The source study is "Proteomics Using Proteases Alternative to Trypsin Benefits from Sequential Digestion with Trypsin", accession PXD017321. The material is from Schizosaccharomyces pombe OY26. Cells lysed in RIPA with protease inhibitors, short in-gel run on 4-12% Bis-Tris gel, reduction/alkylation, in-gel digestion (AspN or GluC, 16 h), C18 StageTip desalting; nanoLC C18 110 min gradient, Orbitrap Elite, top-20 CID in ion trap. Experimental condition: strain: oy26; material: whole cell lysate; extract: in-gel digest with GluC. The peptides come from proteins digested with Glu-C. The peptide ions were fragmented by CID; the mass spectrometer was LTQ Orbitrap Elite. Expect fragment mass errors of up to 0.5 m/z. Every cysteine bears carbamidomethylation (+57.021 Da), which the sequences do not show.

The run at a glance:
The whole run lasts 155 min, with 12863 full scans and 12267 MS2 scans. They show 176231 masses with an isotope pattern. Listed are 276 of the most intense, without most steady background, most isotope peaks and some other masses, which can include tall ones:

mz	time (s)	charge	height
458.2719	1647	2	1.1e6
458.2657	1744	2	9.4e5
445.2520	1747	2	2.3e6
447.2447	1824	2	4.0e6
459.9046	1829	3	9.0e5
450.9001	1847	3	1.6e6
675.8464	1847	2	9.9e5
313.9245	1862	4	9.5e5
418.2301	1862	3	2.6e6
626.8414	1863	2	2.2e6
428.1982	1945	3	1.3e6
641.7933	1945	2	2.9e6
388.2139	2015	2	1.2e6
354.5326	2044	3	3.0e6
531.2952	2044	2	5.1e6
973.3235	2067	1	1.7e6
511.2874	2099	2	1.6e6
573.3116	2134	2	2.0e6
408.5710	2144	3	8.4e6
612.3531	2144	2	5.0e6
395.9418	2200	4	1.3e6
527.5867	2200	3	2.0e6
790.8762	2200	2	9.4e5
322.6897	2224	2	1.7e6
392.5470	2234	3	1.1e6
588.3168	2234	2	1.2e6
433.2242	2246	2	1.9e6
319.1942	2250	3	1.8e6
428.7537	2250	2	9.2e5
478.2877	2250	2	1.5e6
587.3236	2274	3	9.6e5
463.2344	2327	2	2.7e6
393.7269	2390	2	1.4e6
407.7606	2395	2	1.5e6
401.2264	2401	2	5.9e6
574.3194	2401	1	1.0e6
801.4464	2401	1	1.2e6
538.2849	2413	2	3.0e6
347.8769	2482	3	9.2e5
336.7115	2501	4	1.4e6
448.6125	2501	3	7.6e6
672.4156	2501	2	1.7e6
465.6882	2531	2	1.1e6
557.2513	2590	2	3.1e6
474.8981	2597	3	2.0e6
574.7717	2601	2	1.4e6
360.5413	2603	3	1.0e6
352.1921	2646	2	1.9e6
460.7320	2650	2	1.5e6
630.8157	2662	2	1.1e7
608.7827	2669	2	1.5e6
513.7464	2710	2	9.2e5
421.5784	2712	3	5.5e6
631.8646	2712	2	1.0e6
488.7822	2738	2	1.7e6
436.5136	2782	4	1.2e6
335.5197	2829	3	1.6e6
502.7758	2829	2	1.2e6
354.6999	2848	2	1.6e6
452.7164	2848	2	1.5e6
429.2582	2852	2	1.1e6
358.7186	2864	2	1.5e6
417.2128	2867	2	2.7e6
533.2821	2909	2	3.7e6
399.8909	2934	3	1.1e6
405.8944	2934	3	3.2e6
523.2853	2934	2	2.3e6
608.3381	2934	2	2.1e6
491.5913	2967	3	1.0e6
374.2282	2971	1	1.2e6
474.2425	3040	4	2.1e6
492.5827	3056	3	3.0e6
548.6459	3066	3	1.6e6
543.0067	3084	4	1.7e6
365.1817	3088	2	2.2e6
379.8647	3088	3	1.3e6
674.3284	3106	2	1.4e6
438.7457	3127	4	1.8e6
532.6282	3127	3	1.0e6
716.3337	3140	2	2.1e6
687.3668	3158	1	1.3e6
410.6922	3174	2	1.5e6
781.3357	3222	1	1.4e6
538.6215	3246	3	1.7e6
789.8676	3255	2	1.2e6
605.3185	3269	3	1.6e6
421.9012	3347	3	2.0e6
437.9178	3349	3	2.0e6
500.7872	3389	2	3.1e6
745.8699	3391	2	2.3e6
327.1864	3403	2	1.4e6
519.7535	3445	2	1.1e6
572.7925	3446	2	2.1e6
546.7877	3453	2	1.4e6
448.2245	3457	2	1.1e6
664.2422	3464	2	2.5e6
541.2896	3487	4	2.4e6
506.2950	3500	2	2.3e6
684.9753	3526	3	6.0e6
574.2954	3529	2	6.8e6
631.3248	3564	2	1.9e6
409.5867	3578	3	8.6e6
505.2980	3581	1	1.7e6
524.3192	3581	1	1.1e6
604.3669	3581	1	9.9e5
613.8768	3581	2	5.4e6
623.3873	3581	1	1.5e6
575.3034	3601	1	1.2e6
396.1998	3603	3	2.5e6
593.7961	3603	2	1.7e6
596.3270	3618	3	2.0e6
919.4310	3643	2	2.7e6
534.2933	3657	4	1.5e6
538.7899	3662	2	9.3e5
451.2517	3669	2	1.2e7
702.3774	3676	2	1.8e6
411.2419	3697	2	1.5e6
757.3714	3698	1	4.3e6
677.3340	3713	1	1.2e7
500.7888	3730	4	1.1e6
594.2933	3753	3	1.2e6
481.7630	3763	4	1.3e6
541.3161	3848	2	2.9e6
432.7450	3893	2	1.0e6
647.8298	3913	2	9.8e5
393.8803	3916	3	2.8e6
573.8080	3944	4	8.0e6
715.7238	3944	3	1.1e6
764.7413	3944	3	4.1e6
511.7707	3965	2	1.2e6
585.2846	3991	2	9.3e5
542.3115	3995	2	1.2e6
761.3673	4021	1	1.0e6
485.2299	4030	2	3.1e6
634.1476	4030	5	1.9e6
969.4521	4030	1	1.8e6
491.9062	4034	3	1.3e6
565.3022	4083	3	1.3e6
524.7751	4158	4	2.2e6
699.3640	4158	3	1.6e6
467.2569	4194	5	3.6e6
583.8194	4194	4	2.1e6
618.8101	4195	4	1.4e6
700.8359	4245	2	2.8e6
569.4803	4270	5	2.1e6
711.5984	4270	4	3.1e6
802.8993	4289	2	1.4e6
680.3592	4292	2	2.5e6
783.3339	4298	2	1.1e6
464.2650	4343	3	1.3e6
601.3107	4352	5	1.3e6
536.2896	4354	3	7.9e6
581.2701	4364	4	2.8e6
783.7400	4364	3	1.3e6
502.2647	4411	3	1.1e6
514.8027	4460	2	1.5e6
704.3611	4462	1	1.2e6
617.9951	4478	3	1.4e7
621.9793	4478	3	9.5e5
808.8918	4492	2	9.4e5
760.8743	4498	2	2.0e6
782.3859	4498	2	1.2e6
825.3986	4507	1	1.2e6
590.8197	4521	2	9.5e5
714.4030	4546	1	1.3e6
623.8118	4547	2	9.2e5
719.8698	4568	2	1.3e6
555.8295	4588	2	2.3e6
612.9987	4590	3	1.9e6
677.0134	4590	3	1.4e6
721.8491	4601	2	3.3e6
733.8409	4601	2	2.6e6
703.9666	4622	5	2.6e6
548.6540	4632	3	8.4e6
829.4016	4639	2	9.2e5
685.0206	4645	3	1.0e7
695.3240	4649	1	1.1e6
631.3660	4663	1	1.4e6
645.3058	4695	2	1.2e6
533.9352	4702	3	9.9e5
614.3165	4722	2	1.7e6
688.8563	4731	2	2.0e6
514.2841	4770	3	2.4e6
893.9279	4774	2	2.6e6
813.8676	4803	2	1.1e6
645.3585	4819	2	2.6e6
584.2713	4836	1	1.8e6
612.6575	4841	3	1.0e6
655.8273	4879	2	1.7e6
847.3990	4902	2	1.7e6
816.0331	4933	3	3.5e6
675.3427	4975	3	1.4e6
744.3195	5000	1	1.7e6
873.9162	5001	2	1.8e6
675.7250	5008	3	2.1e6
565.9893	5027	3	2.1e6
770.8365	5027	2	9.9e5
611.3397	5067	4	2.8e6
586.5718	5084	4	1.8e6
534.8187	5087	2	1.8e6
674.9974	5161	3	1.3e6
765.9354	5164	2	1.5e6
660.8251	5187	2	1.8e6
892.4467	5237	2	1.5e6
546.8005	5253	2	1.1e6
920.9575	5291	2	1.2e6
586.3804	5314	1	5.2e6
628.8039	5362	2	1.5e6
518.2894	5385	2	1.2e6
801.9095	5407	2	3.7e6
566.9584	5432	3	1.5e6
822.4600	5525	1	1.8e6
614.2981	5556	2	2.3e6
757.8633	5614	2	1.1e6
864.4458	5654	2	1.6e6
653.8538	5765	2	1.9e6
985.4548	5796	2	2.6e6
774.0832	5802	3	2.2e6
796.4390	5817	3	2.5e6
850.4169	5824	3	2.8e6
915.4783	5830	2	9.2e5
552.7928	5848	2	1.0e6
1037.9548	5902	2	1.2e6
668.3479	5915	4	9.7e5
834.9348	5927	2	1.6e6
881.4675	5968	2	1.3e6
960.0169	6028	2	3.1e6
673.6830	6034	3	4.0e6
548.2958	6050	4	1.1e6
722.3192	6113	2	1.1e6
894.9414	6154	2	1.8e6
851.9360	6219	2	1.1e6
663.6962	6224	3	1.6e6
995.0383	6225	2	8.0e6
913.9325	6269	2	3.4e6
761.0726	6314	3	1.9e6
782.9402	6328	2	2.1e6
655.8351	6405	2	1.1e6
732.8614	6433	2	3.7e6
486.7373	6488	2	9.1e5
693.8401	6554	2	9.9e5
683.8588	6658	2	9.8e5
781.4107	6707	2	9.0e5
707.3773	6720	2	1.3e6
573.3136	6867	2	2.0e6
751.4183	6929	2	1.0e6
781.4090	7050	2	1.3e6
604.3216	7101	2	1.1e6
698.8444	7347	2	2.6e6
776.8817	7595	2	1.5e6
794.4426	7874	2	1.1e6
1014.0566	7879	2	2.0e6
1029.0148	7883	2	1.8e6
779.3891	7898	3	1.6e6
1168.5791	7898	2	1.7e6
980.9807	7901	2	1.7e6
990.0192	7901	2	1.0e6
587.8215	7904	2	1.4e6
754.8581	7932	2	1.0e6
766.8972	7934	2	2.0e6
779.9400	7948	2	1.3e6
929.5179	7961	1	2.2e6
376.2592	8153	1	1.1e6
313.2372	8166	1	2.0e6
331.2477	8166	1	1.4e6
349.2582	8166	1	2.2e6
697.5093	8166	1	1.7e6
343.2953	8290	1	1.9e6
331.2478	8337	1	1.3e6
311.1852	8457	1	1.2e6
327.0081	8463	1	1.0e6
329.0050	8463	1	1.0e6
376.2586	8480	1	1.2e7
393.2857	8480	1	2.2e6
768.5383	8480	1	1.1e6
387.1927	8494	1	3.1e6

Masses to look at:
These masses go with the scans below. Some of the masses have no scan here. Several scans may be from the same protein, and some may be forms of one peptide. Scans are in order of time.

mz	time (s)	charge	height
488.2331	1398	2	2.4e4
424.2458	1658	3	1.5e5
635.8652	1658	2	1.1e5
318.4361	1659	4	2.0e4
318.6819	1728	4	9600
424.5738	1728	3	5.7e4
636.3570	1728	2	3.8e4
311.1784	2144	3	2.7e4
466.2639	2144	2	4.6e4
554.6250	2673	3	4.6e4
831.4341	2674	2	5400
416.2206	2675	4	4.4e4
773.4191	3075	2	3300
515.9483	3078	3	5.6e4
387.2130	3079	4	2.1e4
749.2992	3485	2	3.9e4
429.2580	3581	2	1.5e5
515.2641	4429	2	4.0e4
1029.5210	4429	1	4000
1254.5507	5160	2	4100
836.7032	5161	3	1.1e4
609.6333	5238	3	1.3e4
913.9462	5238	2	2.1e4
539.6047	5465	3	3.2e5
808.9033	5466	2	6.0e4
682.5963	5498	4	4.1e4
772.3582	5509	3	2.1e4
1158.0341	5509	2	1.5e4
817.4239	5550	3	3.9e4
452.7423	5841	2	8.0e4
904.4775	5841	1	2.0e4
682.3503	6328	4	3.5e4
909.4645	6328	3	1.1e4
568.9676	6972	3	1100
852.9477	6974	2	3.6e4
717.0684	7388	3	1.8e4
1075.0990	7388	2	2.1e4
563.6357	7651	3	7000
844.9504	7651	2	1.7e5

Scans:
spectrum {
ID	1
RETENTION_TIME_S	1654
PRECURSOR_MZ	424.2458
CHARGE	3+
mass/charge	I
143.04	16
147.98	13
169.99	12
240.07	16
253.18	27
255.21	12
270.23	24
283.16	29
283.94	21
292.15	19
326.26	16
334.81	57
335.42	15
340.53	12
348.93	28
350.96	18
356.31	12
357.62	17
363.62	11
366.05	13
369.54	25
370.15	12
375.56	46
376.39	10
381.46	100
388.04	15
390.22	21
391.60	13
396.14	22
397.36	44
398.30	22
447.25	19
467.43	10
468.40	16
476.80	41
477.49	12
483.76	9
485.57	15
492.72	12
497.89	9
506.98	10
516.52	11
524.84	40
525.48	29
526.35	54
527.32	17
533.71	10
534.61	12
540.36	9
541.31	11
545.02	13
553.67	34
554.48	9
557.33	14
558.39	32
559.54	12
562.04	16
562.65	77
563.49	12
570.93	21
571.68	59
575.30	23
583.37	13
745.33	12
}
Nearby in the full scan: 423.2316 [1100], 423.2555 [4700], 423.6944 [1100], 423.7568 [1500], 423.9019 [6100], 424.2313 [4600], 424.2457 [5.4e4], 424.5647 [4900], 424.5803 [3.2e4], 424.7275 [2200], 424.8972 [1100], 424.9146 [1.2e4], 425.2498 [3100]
Peak labels:
- 447.25: y4
- 575.30: y5 +Q
- 745.33: y7 +GL
- 334.81: y9+++ +QK
- 270.23: b2 +LR
- 526.35: b4 +QK
- 583.37: b5 +G
- 348.93: b6++ +L
- 476.80: b8++ +QK
- 562.65: b10++ +NG
- 375.56: b10+++
- 253.18: b2-NH3
- 524.84: b9-H2O++
- 292.15: b5++ or y8+++
- 527.32: b4 isotope
Suggested sequence: LRQKGLQKNGE - 0.99

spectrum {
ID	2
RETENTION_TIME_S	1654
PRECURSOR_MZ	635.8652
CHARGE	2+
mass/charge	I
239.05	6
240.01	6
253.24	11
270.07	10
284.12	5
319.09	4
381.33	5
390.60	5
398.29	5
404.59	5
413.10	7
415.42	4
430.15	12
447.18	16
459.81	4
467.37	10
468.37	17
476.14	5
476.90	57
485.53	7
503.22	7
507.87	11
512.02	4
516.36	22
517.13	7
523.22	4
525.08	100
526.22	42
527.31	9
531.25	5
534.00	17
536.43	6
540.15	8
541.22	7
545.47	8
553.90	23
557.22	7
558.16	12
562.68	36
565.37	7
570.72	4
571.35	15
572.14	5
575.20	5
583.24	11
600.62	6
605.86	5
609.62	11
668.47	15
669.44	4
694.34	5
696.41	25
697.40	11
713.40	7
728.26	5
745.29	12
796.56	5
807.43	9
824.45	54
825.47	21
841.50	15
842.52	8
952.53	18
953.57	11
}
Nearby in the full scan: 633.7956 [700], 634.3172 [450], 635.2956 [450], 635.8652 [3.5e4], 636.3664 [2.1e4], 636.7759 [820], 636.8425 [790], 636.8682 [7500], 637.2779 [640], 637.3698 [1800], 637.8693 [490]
The same neutral mass as scan 1, at another charge and at about the same time. Shared peaks include that scan's b2, b5, b8++, b10++, y4, y5 and y7.
Peak labels:
- 319.09: y3 +NGE
- 447.18: y4 +K
- 575.20: y5 +Q
- 745.29: y7 +GL
- 270.07: b2 +LR
- 398.29: b3 +Q
- 583.24: b5 +KG
- 696.41: b6 +L
- 824.45: b7 +Q
- 952.53: b8 +K
- 476.90: b8++
- 534.00: b9++ +N
- 562.68: b10++ +G
- 430.15: y4-NH3
- 557.22: y5-H2O
- 558.16: y5-NH3
- 728.26: y7-NH3
- 253.24: b2-NH3
- 565.37: b5-H2O
- 807.43: b7-NH3
- 697.40: b6 isotope
- 825.47: b7 isotope
- 953.57: b8 isotope
Suggested sequence: LRQKGLQKNGE - 0.99

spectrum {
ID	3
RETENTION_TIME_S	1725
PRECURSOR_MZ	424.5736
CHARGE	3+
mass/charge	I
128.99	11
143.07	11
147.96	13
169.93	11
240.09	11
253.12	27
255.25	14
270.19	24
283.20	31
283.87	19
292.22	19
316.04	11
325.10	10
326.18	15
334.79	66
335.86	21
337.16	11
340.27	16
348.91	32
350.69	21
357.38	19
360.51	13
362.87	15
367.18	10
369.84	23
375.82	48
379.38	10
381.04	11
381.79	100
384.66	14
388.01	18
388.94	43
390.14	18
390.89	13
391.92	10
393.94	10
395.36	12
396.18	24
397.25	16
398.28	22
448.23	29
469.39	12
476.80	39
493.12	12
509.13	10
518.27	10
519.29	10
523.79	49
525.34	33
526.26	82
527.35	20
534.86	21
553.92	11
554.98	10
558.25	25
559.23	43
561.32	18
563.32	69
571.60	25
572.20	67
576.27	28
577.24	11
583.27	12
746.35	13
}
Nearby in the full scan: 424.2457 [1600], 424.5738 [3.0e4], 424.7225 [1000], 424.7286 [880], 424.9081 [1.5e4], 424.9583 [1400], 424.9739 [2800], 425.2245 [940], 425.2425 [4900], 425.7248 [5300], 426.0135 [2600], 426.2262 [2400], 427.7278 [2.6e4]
Against scan 2, this peptide measures about 0.98 Da heavier. Recurring here: that scan's b2, b3 and b8++.
Peak labels:
- 448.23: y4
- 576.27: y5 +Q
- 746.35: y7 +GL
- 270.19: b2 +LR
- 398.28: b3 +Q
- 526.26: b4 +K
- 348.91: b6++ +GL
- 476.80: b8++ +QK
- 563.32: b10++ +N[+0.9840]G
- 375.82: b10+++
- 283.20: b5-H2O++
- 525.34: b9-H2O++
- 292.22: b5++ or y8+++
- 527.35: b4 isotope
- 577.24: y5 isotope
Suggested sequence: LRQKGLQKN[+0.9840]GE - 0.95

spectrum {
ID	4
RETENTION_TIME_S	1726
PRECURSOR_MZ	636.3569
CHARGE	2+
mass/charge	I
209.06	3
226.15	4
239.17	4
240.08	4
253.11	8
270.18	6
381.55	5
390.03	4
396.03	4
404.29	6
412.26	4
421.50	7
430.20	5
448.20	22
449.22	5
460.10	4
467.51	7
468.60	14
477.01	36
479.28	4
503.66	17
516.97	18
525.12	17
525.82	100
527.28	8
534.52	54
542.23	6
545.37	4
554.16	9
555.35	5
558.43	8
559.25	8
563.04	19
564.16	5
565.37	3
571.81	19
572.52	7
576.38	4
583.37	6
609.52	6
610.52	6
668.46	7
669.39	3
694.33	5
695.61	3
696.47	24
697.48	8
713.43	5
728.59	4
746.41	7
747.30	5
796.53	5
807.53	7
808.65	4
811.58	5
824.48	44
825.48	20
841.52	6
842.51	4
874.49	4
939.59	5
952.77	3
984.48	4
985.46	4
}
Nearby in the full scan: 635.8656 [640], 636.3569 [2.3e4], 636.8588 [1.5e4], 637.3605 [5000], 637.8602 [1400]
The same neutral mass as scan 3, at another charge and at about the same time. Recurring here: that scan's b2, b8++, b10++, y4, y5 and y7.
Peak labels:
- 448.20: y4
- 576.38: y5 +Q
- 746.41: y7 +GL
- 874.49: y8 +K
- 270.18: b2 +LR
- 583.37: b5 +QKG
- 696.47: b6 +L
- 824.48: b7 +Q
- 952.77: b8 +K
- 477.01: b8++
- 534.52: b9++ +N[+0.9840]
- 563.04: b10++ +G
- 430.20: y4-H2O
- 559.25: y5-NH3
- 984.48: y9-H2O
- 253.11: b2-NH3
- 807.53: b7-NH3
- 449.22: y4 isotope
- 697.48: b6 isotope
- 808.65: b7-NH3 isotope
- 825.48: b7 isotope
Suggested sequence: LRQKGLQKN[+0.9840]GE - 0.98

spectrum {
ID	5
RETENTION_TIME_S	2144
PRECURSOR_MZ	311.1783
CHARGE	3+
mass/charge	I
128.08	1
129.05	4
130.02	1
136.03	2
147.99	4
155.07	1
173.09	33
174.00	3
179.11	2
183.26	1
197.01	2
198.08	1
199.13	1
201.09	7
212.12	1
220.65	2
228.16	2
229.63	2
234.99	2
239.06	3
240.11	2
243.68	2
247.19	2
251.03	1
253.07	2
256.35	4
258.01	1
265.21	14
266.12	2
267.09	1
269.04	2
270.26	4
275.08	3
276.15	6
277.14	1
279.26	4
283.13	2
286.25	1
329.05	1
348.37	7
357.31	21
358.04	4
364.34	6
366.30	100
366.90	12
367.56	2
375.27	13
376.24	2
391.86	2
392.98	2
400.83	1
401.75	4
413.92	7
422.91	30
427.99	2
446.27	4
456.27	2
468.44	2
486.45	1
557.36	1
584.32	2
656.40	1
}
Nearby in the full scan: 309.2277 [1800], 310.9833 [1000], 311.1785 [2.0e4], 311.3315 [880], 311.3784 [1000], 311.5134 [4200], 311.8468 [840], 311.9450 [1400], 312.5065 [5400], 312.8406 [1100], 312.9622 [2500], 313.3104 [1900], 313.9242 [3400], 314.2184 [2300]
Peak labels:
- 147.99: y1 +E
- 276.15: y2 +K
- 375.27: y3 +V
- 446.27: y4 +A
- 366.30: y6++ +RE
- 422.91: y7++ +L
- 201.09: b2 +SL
- 173.09: a2
- 357.31: b3 or y6-H2O++
- 376.24: y3 isotope
Suggested sequence: SLREAVKE - 0.99

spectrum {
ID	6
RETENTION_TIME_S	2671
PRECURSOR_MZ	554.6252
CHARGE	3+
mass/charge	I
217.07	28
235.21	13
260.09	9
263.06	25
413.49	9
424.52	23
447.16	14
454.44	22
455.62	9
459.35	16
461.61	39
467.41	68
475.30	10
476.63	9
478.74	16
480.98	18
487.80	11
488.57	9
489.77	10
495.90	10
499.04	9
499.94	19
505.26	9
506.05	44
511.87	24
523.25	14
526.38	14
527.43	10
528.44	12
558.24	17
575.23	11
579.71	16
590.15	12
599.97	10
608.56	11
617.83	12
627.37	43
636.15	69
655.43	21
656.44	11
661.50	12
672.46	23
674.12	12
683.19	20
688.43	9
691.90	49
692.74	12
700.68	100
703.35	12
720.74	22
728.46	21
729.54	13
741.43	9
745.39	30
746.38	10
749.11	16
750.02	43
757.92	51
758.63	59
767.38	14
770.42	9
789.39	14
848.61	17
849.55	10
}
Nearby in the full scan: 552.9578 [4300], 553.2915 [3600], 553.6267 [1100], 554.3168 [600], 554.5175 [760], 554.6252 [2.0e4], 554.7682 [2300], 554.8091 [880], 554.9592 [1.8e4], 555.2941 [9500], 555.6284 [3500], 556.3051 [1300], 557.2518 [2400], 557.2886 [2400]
Relative to scan 2, this peptide measures about 391.14 Da heavier. Recurring here: that scan's y4, y5 and y7. Shifted by that mass, divided by the ion's charge: that scan's b3 to 789.39 (b6 here), b8++ to 672.46 (b11++ here).
Peak labels:
- 447.16: y4
- 575.23: y5 +Q
- 688.43: y6 +L
- 745.39: y7 +G
- 636.15: y11++
- 700.68: y12++ +E
- 467.41: y12+++
- 263.06: b2 +FD
- 505.26: b4 +EL
- 789.39: b6 +RQ
- 459.35: b7++ +K
- 487.80: b8++ +G
- 608.56: b10++ +LQ
- 672.46: b11++ +K
- 506.05: y13+++ or b13+++
- 757.92: y13++ or b13++
- 746.38: y7 isotope
Suggested sequence: FDELRQKGLQKNGE - 0.99

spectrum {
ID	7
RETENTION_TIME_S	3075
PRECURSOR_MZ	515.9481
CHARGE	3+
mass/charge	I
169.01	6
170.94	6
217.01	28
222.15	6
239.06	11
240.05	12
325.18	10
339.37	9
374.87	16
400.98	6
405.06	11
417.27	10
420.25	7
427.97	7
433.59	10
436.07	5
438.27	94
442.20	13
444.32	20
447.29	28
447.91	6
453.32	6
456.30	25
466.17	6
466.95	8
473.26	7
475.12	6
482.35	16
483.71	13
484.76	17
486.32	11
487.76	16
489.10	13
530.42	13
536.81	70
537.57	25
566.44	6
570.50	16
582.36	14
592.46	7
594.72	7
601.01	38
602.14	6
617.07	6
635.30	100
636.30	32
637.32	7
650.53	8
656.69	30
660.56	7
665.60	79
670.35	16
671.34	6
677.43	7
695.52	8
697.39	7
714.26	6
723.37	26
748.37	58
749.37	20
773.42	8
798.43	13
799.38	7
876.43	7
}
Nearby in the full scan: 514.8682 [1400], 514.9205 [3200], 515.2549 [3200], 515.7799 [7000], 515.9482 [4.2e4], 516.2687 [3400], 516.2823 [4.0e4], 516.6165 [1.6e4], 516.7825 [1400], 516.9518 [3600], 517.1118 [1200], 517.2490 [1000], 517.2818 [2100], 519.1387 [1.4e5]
Peak labels:
- 405.06: y3 +RTE
- 635.30: y5 +MV
- 748.37: y6 +L
- 374.87: y6++
- 876.43: y7 +K
- 536.81: y9++ +PV
- 601.01: y10++ +K
- 665.60: y11++ +E
- 723.37: y12++ +D
- 482.35: y12+++
- 217.01: b2 +TD
- 670.35: b6
- 798.43: b7 +K
- 456.30: b8++ +L
- 433.59: b11+++ +MVR
- 486.32: y4-H2O
- 447.29: b8-H2O++
- 636.30: y5 isotope
- 671.34: b6 isotope
- 749.37: y6 isotope
- 799.38: b7 isotope
Suggested sequence: TDEKPVKLMVRTE - 0.99

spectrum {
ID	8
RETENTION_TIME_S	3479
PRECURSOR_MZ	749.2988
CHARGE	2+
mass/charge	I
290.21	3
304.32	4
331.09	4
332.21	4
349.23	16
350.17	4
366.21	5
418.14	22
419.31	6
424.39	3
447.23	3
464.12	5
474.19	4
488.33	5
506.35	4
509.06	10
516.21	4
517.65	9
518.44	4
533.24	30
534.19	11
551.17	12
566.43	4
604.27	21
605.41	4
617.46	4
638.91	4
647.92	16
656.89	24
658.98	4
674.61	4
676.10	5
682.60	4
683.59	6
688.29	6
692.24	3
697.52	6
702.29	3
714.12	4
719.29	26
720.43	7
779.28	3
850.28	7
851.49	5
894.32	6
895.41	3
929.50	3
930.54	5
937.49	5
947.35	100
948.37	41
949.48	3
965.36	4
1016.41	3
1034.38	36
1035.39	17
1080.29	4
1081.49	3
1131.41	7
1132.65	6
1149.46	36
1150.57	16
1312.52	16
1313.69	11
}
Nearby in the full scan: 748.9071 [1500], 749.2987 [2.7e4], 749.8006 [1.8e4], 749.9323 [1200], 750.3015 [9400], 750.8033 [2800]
Peak labels:
- 418.14: y3 +NRE
- 533.24: y4 +D
- 604.27: y5 +A
- 719.29: y6 +D
- 850.28: y7 +M
- 947.35: y8 +P
- 474.19: y8++
- 1034.38: y9 +S
- 517.65: y9++
- 1149.46: y10 +D
- 1312.52: y11 +Y
- 656.89: y11++
- 692.24: y12++ +A
- 349.23: b3 +NAY
- 464.12: b4 +D
- 551.17: b5 +S
- 779.28: b7 +PM
- 894.32: b8 +D
- 965.36: b9 +A
- 1080.29: b10 +D
- 516.21: y4-NH3
- 702.29: y6-NH3
- 1016.41: y9-H2O
- 1131.41: y10-H2O
- 647.92: y11-H2O++
- 331.09: b3-H2O
- 447.23: b4-NH3
- 350.17: b3 isotope
- 419.31: y3 isotope
- 605.41: y5 isotope
- 720.43: y6 isotope
- 895.41: b8 isotope
- 948.37: y8 isotope
- 1035.39: y9 isotope
- 1150.57: y10 isotope
- 1313.69: y11 isotope
Suggested sequence: NAYDSPMDADNRE - 0.99

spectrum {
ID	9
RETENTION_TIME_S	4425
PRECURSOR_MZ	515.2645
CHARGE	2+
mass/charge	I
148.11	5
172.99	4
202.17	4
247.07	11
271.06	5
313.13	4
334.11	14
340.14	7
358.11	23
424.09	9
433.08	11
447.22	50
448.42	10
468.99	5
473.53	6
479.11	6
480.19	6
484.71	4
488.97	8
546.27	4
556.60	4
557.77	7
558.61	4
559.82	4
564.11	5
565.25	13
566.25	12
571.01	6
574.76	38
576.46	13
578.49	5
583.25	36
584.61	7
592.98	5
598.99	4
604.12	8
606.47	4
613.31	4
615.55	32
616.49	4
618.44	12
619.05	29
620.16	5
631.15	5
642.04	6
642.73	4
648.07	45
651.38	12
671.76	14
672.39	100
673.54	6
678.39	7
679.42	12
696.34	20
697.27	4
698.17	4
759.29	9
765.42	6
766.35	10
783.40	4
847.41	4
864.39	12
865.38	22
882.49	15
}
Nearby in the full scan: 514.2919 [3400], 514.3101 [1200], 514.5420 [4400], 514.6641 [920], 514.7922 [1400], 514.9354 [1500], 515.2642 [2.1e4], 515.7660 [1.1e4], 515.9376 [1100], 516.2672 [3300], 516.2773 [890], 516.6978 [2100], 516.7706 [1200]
Peak labels:
- 148.11: y1 +E
- 247.07: y2 +V
- 334.11: y3 +S
- 447.22: y4 +L
- 672.39: y7 +PGA
- 759.29: y8 +S
- 271.06: b3 +GVN
- 358.11: b4 +S
- 583.25: b7 +PGA
- 696.34: b8 +L
- 783.40: b9 +S
- 882.49: b10 +V
- 340.14: b4-H2O
- 565.25: b7-H2O
- 678.39: b8-H2O
- 765.42: b9-H2O
- 766.35: b9-NH3
- 864.39: b10-H2O
- 865.38: b10-NH3
- 448.42: y4 isotope
- 673.54: y7 isotope
- 697.27: b8 isotope
Suggested sequence: GVNSPGALSVE - 0.99

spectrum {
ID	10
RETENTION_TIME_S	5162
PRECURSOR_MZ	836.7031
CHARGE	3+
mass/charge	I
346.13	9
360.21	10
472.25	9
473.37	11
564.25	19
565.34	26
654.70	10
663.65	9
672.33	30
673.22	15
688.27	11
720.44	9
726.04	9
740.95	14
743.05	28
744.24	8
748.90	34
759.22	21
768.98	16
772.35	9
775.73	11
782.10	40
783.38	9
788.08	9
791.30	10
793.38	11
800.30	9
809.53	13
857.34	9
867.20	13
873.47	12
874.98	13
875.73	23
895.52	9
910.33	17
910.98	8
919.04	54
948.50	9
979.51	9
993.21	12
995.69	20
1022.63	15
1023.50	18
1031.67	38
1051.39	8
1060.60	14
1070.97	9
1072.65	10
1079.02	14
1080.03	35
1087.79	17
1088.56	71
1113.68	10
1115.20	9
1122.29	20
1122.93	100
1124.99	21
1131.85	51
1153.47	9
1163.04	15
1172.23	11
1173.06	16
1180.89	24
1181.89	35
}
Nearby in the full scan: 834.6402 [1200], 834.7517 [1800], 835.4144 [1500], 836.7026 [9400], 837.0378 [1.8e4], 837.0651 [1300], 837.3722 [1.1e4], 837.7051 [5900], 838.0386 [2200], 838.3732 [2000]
Peak labels:
- 672.33: y7
- 759.22: y8 +S
- 873.47: y9 +N
- 772.35: y15++
- 979.51: y19++
- 768.98: b14++
- 919.04: b17++ +VNS
- 1031.67: b20++ +PGA
- 1087.79: b21++ +L
- 1131.85: b22++ +S
- 1180.89: b23++ +V
- 1079.02: b21-H2O++
- 1080.03: b10 or y21++
- 673.22: y7 isotope
Suggested sequence: NAYDSPMDADNREGVNSPGALSVE - 0.99

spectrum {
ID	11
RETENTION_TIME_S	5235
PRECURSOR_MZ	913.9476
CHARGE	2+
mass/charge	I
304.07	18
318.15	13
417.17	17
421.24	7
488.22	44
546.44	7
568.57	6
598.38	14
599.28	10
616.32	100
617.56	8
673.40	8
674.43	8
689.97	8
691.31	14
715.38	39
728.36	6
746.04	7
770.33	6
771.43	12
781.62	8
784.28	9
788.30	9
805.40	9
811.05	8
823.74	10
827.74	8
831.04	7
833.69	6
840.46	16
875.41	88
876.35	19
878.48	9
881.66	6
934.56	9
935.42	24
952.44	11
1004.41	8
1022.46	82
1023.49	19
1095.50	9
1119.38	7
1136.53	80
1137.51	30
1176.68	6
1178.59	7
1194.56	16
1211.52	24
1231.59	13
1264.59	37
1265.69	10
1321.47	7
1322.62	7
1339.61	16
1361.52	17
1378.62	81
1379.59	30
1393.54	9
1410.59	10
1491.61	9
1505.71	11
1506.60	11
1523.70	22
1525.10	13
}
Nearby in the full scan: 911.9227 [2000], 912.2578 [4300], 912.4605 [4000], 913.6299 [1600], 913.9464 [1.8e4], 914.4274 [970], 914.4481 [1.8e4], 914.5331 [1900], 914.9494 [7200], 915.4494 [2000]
Peak labels:
- 304.07: y2 +RE
- 417.17: y3 +L
- 488.22: y4 +A
- 616.32: y5 +Q
- 715.38: y6 +V
- 875.41: y7 +C
- 1022.46: y8 +F
- 1136.53: y9 +N
- 1264.59: y10 +Q
- 1378.62: y11 +N
- 689.97: y11++
- 1491.61: y12 +I
- 878.48: y14++ +TY
- 691.31: b6
- 805.40: b7 +N
- 952.44: b8 +F
- 1211.52: b10 +CV
- 1339.61: b11 +Q
- 1410.59: b12 +A
- 1523.70: b13 +L
- 840.46: b14++ +R
- 598.38: y5-H2O
- 1004.41: y8-H2O
- 1361.52: y11-NH3
- 318.15: b3-H2O
- 673.40: b6-H2O
- 674.43: b6-NH3
- 788.30: b7-NH3
- 935.42: b8-NH3
- 1095.50: b9-NH3
- 1194.56: b10-NH3
- 1321.47: b11-H2O
- 1322.62: b11-NH3
- 1393.54: b12-NH3
- 1505.71: b13-H2O
- 421.24: a4
- 876.35: y7 isotope
- 1023.49: y8 isotope
- 1137.51: y9 isotope
- 1265.69: y10 isotope
- 1379.59: y11 isotope
- 1506.60: b13-H2O isotope
Suggested sequence: ATYINQNFCVQALRE - 0.99

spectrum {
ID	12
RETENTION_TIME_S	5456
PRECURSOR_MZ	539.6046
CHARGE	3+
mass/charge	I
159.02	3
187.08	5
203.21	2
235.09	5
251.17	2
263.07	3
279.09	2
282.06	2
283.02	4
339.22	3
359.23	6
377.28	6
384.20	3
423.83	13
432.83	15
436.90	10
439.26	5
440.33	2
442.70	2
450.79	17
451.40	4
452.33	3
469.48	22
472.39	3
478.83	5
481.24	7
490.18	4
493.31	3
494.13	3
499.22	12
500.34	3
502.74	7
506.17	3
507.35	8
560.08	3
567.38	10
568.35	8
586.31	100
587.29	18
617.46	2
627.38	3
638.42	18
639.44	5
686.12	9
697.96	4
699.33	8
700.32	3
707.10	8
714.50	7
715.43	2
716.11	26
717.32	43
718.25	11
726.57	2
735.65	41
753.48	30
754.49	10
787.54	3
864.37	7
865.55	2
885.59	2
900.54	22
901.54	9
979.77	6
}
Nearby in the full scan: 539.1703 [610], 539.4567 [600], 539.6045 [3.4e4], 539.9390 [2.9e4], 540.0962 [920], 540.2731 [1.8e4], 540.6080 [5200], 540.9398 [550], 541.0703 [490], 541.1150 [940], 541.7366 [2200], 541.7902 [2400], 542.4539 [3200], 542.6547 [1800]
Peak labels:
- 384.20: y3 +HVE
- 499.22: y4 +D
- 586.31: y5 +S
- 717.32: y6 +M
- 864.37: y7 +F
- 432.83: y7++
- 490.18: y8++ +D
- 716.11: y12++
- 187.08: b2 +SV
- 638.42: b6
- 753.48: b7 +D
- 377.28: b7++
- 900.54: b8 +F
- 450.79: b8++
- 686.12: b12++
- 735.65: b13++ +V
- 699.33: y6-H2O
- 423.83: y7-H2O++
- 707.10: y12-H2O++
- 507.35: b5-H2O or b9-H2O++
- 500.34: y4 isotope
- 587.29: y5 isotope
- 639.44: b6 isotope
- 700.32: y6-H2O isotope
- 718.25: y6 isotope
- 754.49: b7 isotope
- 865.55: y7 isotope
- 901.54: b8 isotope
Suggested sequence: SVKPIIDFMSDHVE - 0.99

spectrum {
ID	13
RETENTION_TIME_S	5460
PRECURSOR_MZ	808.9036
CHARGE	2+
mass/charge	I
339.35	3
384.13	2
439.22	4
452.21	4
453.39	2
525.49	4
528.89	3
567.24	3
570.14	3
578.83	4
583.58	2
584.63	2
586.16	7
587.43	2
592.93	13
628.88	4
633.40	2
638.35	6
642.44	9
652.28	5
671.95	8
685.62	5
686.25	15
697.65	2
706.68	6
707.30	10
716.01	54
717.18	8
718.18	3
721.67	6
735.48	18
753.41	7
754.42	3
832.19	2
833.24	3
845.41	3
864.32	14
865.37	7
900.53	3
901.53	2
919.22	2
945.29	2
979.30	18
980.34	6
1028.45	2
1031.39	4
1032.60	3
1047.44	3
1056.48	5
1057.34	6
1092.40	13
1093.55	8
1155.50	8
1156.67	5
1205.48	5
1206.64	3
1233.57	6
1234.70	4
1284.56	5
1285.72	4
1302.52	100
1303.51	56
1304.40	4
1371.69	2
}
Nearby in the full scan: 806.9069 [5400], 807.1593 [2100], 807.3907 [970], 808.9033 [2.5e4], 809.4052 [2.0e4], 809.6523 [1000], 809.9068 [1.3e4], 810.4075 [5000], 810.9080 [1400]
Same neutral mass as scan 12, at another charge and at about the same time. Recurring here: scan 12's b7, b8, b12++, y3, y5, y6, y7 and y12++.
Peak labels:
- 384.13: y3 +HVE
- 586.16: y5 +SD
- 717.18: y6 +M
- 864.32: y7 +F
- 979.30: y8 +D
- 1092.40: y9 +I
- 1205.48: y10 +I
- 1302.52: y11 +P
- 716.01: y12++ +K
- 638.35: b6
- 753.41: b7 +D
- 900.53: b8 +F
- 1031.39: b9 +M
- 1233.57: b11 +SD
- 686.25: b12++ +H
- 1284.56: y11-H2O
- 707.30: y12-H2O++ or y12-NH3++
- 735.48: b13++ or b7-H2O
- 718.18: y6 isotope
- 754.42: b7 isotope
- 865.37: y7 isotope
- 980.34: y8 isotope
- 1093.55: y9 isotope
- 1206.64: y10 isotope
- 1234.70: b11 isotope
- 1285.72: y11-H2O isotope
- 1303.51: y11 isotope
Suggested sequence: SVKPIIDFMSDHVE - 0.99

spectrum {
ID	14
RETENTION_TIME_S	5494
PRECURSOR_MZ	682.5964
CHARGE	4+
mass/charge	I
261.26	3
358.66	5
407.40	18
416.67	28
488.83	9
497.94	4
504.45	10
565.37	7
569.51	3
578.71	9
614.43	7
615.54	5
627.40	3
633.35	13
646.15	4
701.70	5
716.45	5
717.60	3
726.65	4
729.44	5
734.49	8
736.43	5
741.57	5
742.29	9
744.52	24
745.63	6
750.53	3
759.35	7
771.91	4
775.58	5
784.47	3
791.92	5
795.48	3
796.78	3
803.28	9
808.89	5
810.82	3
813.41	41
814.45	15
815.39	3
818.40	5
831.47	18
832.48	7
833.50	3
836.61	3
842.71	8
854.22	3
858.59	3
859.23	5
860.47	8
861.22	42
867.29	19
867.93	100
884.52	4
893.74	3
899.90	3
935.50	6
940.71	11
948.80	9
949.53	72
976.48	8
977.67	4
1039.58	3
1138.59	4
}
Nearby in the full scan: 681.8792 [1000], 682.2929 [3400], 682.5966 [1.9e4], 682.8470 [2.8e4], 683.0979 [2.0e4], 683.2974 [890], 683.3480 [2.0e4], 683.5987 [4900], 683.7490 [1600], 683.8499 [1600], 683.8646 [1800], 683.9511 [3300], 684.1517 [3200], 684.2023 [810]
Peak labels:
- 504.45: y4
- 633.35: y5 +E
- 734.49: y6 +T
- 831.47: y7 +P
- 416.67: y7++
- 759.35: b7
- 729.44: b13++
- 803.28: b14++ +F
- 867.93: b15++ +E
- 578.71: b15+++
- 948.80: b16++ +Y
- 861.22: b22+++
- 716.45: y6-H2O
- 813.41: y7-H2O
- 814.45: y7-H2O isotope
- 832.48: y7 isotope
Suggested sequence: ANFQQAVKKLVN[+0.9840]DFEYPTESLRE - 0.65; AN[+0.9840]FQQAVKKLVNDFEYPTESLRE - 0.20; ANFQQ[+0.9840]AVKKLVNDFEYPTESLRE - 0.05
Localization is not certain.

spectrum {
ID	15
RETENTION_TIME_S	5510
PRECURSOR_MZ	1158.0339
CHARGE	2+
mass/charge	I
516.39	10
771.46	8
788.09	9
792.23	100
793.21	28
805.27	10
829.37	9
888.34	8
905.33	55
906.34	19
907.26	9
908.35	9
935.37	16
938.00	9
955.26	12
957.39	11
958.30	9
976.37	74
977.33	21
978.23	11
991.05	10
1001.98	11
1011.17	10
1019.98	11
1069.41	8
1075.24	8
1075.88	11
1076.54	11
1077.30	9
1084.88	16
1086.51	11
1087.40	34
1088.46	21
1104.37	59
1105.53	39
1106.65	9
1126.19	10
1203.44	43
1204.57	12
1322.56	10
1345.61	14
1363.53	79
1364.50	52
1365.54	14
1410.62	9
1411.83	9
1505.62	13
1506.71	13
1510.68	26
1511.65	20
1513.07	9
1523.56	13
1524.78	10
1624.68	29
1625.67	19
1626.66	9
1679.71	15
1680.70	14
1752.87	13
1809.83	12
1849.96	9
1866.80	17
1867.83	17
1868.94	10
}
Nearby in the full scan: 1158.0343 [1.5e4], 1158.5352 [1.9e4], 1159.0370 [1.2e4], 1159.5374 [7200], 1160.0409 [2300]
Against scan 11, this peptide measures about 488.17 Da heavier. The peaks in common include scan 11's b7, b12 and b13. Moved by the same mass: that scan's y2 to 792.23 (y6 here), y3 to 905.33 (y7 here), y4 to 976.37 (y8 here), y5 to 1104.37 (y9 here), y6 to 1203.44 (y10 here).
Peak labels:
- 792.23: y6
- 905.33: y7 +L
- 976.37: y8 +A
- 1104.37: y9 +Q
- 1203.44: y10 +V
- 1363.53: y11 +C
- 1510.68: y12 +F
- 1624.68: y13 +N
- 1866.80: y15 +NQ
- 805.27: b7
- 1410.62: b12
- 1523.56: b13 +L
- 1679.71: b14 +R
- 1019.98: b17++ +ETE
- 888.34: y7-NH3
- 1087.40: y9-NH3
- 935.37: b8-NH3
- 1322.56: b11-NH3
- 1505.62: b13-H2O
- 1506.71: b13-NH3
- 793.21: y6 isotope
- 906.34: y7 isotope
- 977.33: y8 isotope
- 1088.46: y9-NH3 isotope
- 1105.53: y9 isotope
- 1204.57: y10 isotope
- 1364.50: y11 isotope
- 1511.65: y12 isotope
- 1625.67: y13 isotope
- 1680.70: b14 isotope
- 1867.83: y15 isotope
Suggested sequence: ATYINQNFCVQALRETEEE - 0.99

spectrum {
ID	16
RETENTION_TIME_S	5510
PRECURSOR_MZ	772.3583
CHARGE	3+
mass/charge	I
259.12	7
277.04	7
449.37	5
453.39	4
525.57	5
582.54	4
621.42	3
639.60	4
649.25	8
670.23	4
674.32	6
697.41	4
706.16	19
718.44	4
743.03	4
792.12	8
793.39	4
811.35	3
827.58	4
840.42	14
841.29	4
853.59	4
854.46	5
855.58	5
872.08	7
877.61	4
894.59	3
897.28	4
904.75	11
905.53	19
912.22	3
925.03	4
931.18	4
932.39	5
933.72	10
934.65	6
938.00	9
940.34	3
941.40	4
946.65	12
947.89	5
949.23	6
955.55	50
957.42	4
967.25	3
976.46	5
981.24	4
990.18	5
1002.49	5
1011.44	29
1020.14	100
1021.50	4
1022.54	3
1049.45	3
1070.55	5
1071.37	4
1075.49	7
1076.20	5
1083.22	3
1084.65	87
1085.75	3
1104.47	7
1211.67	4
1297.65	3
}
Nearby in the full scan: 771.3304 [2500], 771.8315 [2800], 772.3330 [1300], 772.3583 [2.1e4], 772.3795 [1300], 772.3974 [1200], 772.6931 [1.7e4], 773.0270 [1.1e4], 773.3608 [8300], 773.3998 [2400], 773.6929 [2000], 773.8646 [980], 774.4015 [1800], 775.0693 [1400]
The same neutral mass as scan 15, in a different charge state and at about the same time. Recurring here: scan 15's b17++, y8 and y9.
Peak labels:
- 277.04: y2 +EE
- 976.46: y8
- 1104.47: y9 +Q
- 933.72: y15++
- 670.23: b11++
- 706.16: b12++ +A
- 840.42: b14++ +LR
- 904.75: b15++ +E
- 955.55: b16++ +T
- 1020.14: b17++ +E
- 1084.65: b18++ +E
- 259.12: y2-H2O
- 674.32: b6-NH3
- 946.65: b16-H2O++
- 1011.44: b17-NH3++ or b17-H2O++
Suggested sequence: ATYINQNFCVQALRETEEE - 0.99

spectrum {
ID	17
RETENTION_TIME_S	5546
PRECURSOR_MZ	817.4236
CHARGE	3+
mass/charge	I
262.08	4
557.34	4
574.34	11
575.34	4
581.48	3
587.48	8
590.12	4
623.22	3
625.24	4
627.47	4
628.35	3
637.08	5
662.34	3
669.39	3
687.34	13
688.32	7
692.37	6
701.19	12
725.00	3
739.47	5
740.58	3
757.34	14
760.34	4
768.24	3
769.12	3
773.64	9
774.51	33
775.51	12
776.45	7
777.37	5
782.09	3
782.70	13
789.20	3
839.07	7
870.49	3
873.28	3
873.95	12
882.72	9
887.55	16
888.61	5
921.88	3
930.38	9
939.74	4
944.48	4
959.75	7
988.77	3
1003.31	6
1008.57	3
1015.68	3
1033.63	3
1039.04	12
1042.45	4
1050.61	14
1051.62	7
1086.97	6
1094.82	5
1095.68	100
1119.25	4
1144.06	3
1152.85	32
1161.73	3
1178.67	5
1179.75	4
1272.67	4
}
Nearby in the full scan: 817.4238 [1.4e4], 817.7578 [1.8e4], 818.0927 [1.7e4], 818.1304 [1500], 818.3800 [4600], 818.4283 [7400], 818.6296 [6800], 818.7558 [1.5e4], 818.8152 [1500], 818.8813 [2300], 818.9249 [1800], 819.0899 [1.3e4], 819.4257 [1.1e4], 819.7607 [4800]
Peak labels:
- 262.08: y2 +NE
- 574.34: y5 +KAL
- 687.34: y6 +I
- 774.51: y7 +S
- 887.55: y8 +I
- 1050.61: y9 +Y
- 1178.67: y10 +Q
- 1008.57: y18++
- 662.34: b6
- 944.48: b9 +NPA
- 587.48: b11++ +ND
- 1272.67: b12 +V
- 637.08: b12++
- 701.19: b13++ +Q
- 782.70: b14++ +Y
- 839.07: b15++ +I
- 882.72: b16++ +S
- 1039.04: b19++ +IKA
- 557.34: y5-NH3
- 757.34: y7-NH3
- 870.49: y8-NH3
- 1033.63: y9-NH3
- 773.64: b14-H2O++
- 930.38: b17-H2O++ or b17-NH3++
- 575.34: y5 isotope
- 688.32: y6 isotope
- 775.51: y7 isotope
- 888.61: y8 isotope
- 1051.62: y9 isotope
- 1179.75: y10 isotope
Suggested sequence: VDGYVKNPANDVQYISIKALNE - 0.99

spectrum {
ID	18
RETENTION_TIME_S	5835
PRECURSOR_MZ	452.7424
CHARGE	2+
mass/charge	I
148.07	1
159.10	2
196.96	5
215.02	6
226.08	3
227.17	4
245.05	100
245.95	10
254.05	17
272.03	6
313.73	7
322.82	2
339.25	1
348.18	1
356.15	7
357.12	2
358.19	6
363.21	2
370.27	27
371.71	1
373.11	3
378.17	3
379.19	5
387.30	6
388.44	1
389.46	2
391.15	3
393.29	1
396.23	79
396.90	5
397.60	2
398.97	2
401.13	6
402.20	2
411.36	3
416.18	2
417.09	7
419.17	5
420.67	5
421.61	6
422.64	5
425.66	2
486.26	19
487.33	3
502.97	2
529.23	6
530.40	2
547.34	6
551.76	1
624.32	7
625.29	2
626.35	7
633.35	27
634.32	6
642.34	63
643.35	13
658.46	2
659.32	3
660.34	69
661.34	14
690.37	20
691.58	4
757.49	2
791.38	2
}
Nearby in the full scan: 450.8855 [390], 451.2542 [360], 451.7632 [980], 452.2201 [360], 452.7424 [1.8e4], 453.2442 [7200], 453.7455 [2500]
Peak labels:
- 245.05: y2 +PE
- 358.19: y3 +L
- 486.26: y4 +K
- 633.35: y5 +F
- 690.37: y6 +G
- 396.23: y7++ +T
- 215.02: b2 +[+42.0106]-AT
- 272.03: b3 +G
- 419.17: b4 +F
- 547.34: b5 +K
- 660.34: b6 +L
- 227.17: y2-H2O
- 254.05: b3-H2O
- 401.13: b4-H2O
- 529.23: b5-H2O
- 642.34: b6-H2O
- 370.27: b7-H2O++
- 391.15: a4
- 402.20: b4-H2O isotope
- 487.33: y4 isotope
- 530.40: b5-H2O isotope
- 634.32: y5 isotope
- 661.34: b6 isotope
Suggested sequence: [+42.0106]-ATGFKLPE - 0.99

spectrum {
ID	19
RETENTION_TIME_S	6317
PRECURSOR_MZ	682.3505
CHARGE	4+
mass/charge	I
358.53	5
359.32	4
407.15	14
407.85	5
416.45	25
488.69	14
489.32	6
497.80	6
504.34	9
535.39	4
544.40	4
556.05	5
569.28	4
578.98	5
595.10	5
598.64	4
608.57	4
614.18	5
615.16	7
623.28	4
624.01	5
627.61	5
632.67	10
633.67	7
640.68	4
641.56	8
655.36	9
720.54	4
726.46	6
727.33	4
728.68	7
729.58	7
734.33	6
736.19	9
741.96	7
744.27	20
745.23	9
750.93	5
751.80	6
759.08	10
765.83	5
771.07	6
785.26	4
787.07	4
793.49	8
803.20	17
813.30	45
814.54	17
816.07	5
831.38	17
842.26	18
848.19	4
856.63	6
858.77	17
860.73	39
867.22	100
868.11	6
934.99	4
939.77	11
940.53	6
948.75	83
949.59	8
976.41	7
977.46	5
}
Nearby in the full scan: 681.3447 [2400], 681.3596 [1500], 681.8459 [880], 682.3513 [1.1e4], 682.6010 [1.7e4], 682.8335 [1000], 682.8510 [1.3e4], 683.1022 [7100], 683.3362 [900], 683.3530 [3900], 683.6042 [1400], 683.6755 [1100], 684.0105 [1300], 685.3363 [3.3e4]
Peak labels:
- 504.34: y4
- 734.33: y6 +TE
- 831.38: y7 +P
- 416.45: y7++
- 867.22: b15++
- 948.75: b16++ +Y
- 860.73: b22+++
- 939.77: b16-H2O++
Suggested sequence: ANFQQAVKKLVNDFEYPTESLRE - 0.99

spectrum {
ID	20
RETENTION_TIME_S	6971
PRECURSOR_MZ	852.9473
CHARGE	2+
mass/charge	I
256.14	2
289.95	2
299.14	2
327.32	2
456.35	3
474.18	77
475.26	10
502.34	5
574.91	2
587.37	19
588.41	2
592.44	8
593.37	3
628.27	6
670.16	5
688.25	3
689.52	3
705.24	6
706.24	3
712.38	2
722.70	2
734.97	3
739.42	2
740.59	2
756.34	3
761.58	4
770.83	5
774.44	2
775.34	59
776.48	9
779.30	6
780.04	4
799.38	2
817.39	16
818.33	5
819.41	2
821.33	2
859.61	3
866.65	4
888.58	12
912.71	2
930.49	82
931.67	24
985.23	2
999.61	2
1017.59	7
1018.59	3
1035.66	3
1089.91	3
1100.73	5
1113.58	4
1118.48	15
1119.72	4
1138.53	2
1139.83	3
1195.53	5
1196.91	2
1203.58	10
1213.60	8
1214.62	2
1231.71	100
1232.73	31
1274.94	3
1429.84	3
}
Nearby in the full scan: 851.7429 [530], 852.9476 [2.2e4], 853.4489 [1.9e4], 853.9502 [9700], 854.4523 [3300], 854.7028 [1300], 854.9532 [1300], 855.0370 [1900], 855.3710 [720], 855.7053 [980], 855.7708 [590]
Peak labels:
- 474.18: y5
- 587.37: y6 +L
- 688.25: y7 +T
- 775.34: y8 +S
- 888.58: y9 +I
- 1035.66: y10 +F
- 1203.58: y12 +PA
- 502.34: b5
- 817.39: b8 +PAF
- 930.49: b9 +I
- 1118.48: b11 +ST
- 1231.71: b12 +L
- 1429.84: b14 +PT
- 799.38: b8-H2O
- 999.61: b10-H2O
- 1213.60: b12-H2O
- 256.14: a3
- 475.26: y5 isotope
- 588.41: y6 isotope
- 776.48: y8 isotope
- 818.33: b8 isotope
- 931.67: b9 isotope
- 1232.73: b12 isotope
Suggested sequence: VLAM[+15.9949]APAFISTLPTGAE - 0.99

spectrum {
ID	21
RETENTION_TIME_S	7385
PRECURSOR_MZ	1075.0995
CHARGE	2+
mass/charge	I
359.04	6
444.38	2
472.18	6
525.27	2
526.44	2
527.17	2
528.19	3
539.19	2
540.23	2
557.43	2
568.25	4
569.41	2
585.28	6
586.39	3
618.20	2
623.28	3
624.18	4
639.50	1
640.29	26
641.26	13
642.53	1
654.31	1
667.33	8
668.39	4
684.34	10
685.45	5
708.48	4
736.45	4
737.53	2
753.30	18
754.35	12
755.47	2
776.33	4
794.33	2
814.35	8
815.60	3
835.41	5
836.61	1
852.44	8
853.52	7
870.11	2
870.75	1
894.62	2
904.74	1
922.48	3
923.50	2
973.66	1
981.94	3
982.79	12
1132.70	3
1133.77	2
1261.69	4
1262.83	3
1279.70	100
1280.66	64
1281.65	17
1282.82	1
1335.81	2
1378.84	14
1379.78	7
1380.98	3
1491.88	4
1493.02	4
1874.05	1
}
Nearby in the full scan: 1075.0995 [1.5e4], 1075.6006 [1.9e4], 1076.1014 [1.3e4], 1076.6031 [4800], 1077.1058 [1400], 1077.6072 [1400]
Peak labels:
- 814.35: y8
- 1279.70: y13
- 1378.84: y14 +V
- 1491.88: y15 +L
- 1335.81: b13
- 1874.05: b19
- 1261.69: y13-H2O
- 527.17: b5-H2O
- 528.19: b5-NH3
- 753.30: b7-H2O
- 852.44: b8-H2O
- 640.29: b6-H2O or y13++
- 1280.66: y13 isotope
- 1379.78: y14 isotope
- 1493.02: y15 isotope
Suggested sequence: SVPFNLLVPIPGTPVGDAVKE - 0.90

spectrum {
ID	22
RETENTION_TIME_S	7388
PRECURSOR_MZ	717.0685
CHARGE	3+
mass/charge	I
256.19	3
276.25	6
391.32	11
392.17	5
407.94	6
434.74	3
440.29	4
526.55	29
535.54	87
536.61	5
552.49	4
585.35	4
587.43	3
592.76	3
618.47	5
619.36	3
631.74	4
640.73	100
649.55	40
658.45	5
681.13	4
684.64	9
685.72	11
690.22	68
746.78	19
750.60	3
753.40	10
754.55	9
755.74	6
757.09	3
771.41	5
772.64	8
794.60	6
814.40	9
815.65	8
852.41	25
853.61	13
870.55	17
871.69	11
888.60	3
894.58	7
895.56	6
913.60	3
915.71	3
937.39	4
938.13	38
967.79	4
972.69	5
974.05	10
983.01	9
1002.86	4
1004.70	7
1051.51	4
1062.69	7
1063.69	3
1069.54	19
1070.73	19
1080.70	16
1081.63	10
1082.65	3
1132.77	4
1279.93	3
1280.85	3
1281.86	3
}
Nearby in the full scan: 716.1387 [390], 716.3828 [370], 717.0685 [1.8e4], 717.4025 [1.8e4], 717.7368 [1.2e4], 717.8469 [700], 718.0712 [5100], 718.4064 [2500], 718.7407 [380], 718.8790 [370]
Peak labels:
- 276.25: y2 +KE
- 618.47: y6
- 814.40: y8 +PV
- 972.69: y10 +GT
- 1069.54: y11 +P
- 535.54: y11++
- 640.73: y13++ +PI
- 690.22: y14++ +V
- 746.78: y15++ +L
- 658.45: b6
- 771.41: b7 +L
- 870.55: b8 +V
- 1080.70: b10 +PI
- 526.55: y11-H2O++
- 753.40: b7-H2O
- 1062.69: b10-H2O
- 256.19: a3
- 852.41: b17++ or b8-H2O
- 871.69: b8 isotope
- 1063.69: b10-H2O isotope
- 1081.63: b10 isotope
Suggested sequence: SVPFNLLVPIPGTPVGDAVKE - 0.99

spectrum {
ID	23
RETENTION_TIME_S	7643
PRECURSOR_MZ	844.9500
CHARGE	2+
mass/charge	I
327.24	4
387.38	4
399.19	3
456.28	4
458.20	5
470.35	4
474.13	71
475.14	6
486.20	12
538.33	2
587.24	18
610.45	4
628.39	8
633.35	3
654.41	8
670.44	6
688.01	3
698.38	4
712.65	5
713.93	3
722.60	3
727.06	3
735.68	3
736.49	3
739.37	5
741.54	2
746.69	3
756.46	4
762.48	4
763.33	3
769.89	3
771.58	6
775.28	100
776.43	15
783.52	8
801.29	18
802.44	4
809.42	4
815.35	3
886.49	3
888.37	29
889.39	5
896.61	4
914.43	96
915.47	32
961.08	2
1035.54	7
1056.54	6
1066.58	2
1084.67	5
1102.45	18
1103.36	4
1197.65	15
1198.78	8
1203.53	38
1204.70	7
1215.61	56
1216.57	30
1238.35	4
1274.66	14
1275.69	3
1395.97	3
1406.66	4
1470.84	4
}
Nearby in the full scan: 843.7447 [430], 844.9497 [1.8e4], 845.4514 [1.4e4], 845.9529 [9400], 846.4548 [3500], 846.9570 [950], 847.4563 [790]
Relative to scan 20, this peptide measures about 15.99 Da lighter. Recurring here: scan 20's y5, y6, y8, y9, y10 and y12. Shifted by that mass: that scan's b5 to 486.20, b8 to 801.29, b9 to 914.43, b11 to 1102.45, b12 to 1215.61.
Peak labels:
- 474.13: y5
- 587.24: y6 +L
- 775.28: y8 +ST
- 888.37: y9 +I
- 1035.54: y10 +F
- 1203.53: y12 +PA
- 1274.66: y13 +A
- 486.20: b5
- 654.41: b7 +PA
- 801.29: b8 +F
- 914.43: b9 +I
- 1102.45: b11 +ST
- 1215.61: b12 +L
- 1470.84: b15 +PTG
- 1197.65: b12-H2O
- 458.20: a5
- 886.49: a9
- 475.14: y5 isotope
- 776.43: y8 isotope
- 802.44: b8 isotope
- 889.39: y9 isotope
- 915.47: b9 isotope
- 1103.36: b11 isotope
- 1198.78: b12-H2O isotope
- 1204.70: y12 isotope
- 1216.57: b12 isotope
- 1275.69: y13 isotope
Suggested sequence: VLAMAPAFISTLPTGAE - 0.99

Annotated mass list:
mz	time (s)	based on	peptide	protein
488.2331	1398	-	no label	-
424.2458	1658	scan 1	LRQKGLQKNGE	hxk2
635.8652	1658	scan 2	LRQKGLQKNGE	hxk2
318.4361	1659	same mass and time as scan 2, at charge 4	LRQKGLQKNGE	hxk2
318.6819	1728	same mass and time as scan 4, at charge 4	LRQKGLQKN[+0.9840]GE	hxk2
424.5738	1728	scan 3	LRQKGLQKN[+0.9840]GE	hxk2
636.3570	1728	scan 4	LRQKGLQKN[+0.9840]GE	hxk2
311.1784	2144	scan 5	SLREAVKE	hxk2
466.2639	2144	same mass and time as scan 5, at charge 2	SLREAVKE	hxk2
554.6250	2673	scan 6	FDELRQKGLQKNGE	hxk2
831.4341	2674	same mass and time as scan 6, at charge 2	FDELRQKGLQKNGE	hxk2
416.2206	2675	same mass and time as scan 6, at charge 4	FDELRQKGLQKNGE	hxk2
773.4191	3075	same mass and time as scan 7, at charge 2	TDEKPVKLMVRTE	moe1
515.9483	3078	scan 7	TDEKPVKLMVRTE	moe1
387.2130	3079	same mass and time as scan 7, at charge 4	TDEKPVKLMVRTE	moe1
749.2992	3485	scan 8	NAYDSPMDADNRE	moe1
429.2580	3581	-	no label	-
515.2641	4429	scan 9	GVNSPGALSVE	moe1
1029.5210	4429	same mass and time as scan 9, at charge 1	GVNSPGALSVE	moe1
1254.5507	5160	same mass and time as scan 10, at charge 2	NAYDSPMDADNREGVNSPGALSVE	moe1
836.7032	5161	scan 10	NAYDSPMDADNREGVNSPGALSVE	moe1
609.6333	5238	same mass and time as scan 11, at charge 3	ATYINQNFCVQALRE	moe1
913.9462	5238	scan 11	ATYINQNFCVQALRE	moe1
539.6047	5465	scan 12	SVKPIIDFMSDHVE	hxk2
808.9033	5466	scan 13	SVKPIIDFMSDHVE	hxk2
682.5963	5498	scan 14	ANFQQAVKKLVN[+0.9840]DFEYPTESLRE (site uncertain)	hxk2
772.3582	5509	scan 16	ATYINQNFCVQALRETEEE	moe1
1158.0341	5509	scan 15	ATYINQNFCVQALRETEEE	moe1
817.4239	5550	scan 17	VDGYVKNPANDVQYISIKALNE	moe1
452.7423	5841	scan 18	[+42.0106]-ATGFKLPE	moe1
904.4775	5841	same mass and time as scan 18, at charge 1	[+42.0106]-ATGFKLPE	moe1
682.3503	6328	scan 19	ANFQQAVKKLVNDFEYPTESLRE	hxk2
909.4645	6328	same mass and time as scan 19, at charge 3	ANFQQAVKKLVNDFEYPTESLRE	hxk2
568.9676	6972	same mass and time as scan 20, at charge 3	VLAM[+15.9949]APAFISTLPTGAE	hxk2
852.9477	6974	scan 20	VLAM[+15.9949]APAFISTLPTGAE	hxk2
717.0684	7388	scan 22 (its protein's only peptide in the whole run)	SVPFNLLVPIPGTPVGDAVKE	bio2 (rests on one peptide)
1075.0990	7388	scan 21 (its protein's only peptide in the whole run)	SVPFNLLVPIPGTPVGDAVKE	bio2 (rests on one peptide)
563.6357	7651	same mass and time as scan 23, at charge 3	VLAMAPAFISTLPTGAE	hxk2
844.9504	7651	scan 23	VLAMAPAFISTLPTGAE	hxk2

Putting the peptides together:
- Scans 1, 2, 3, 4, 5, 6, 12, 13, 14, 19, 20 and 23: 6 peptides of Hexokinase-2 (hxk2, P50521). These scans cover residues 3-60 and 105-118 of its 455 residues.
- Scans 7, 8, 9, 10, 11, 15, 16, 17 and 18: 8 peptides of Eukaryotic translation initiation factor 3 subunit D (moe1, O94236). These scans cover residues 2-9, 309-351 and 387-421 of its 567 residues.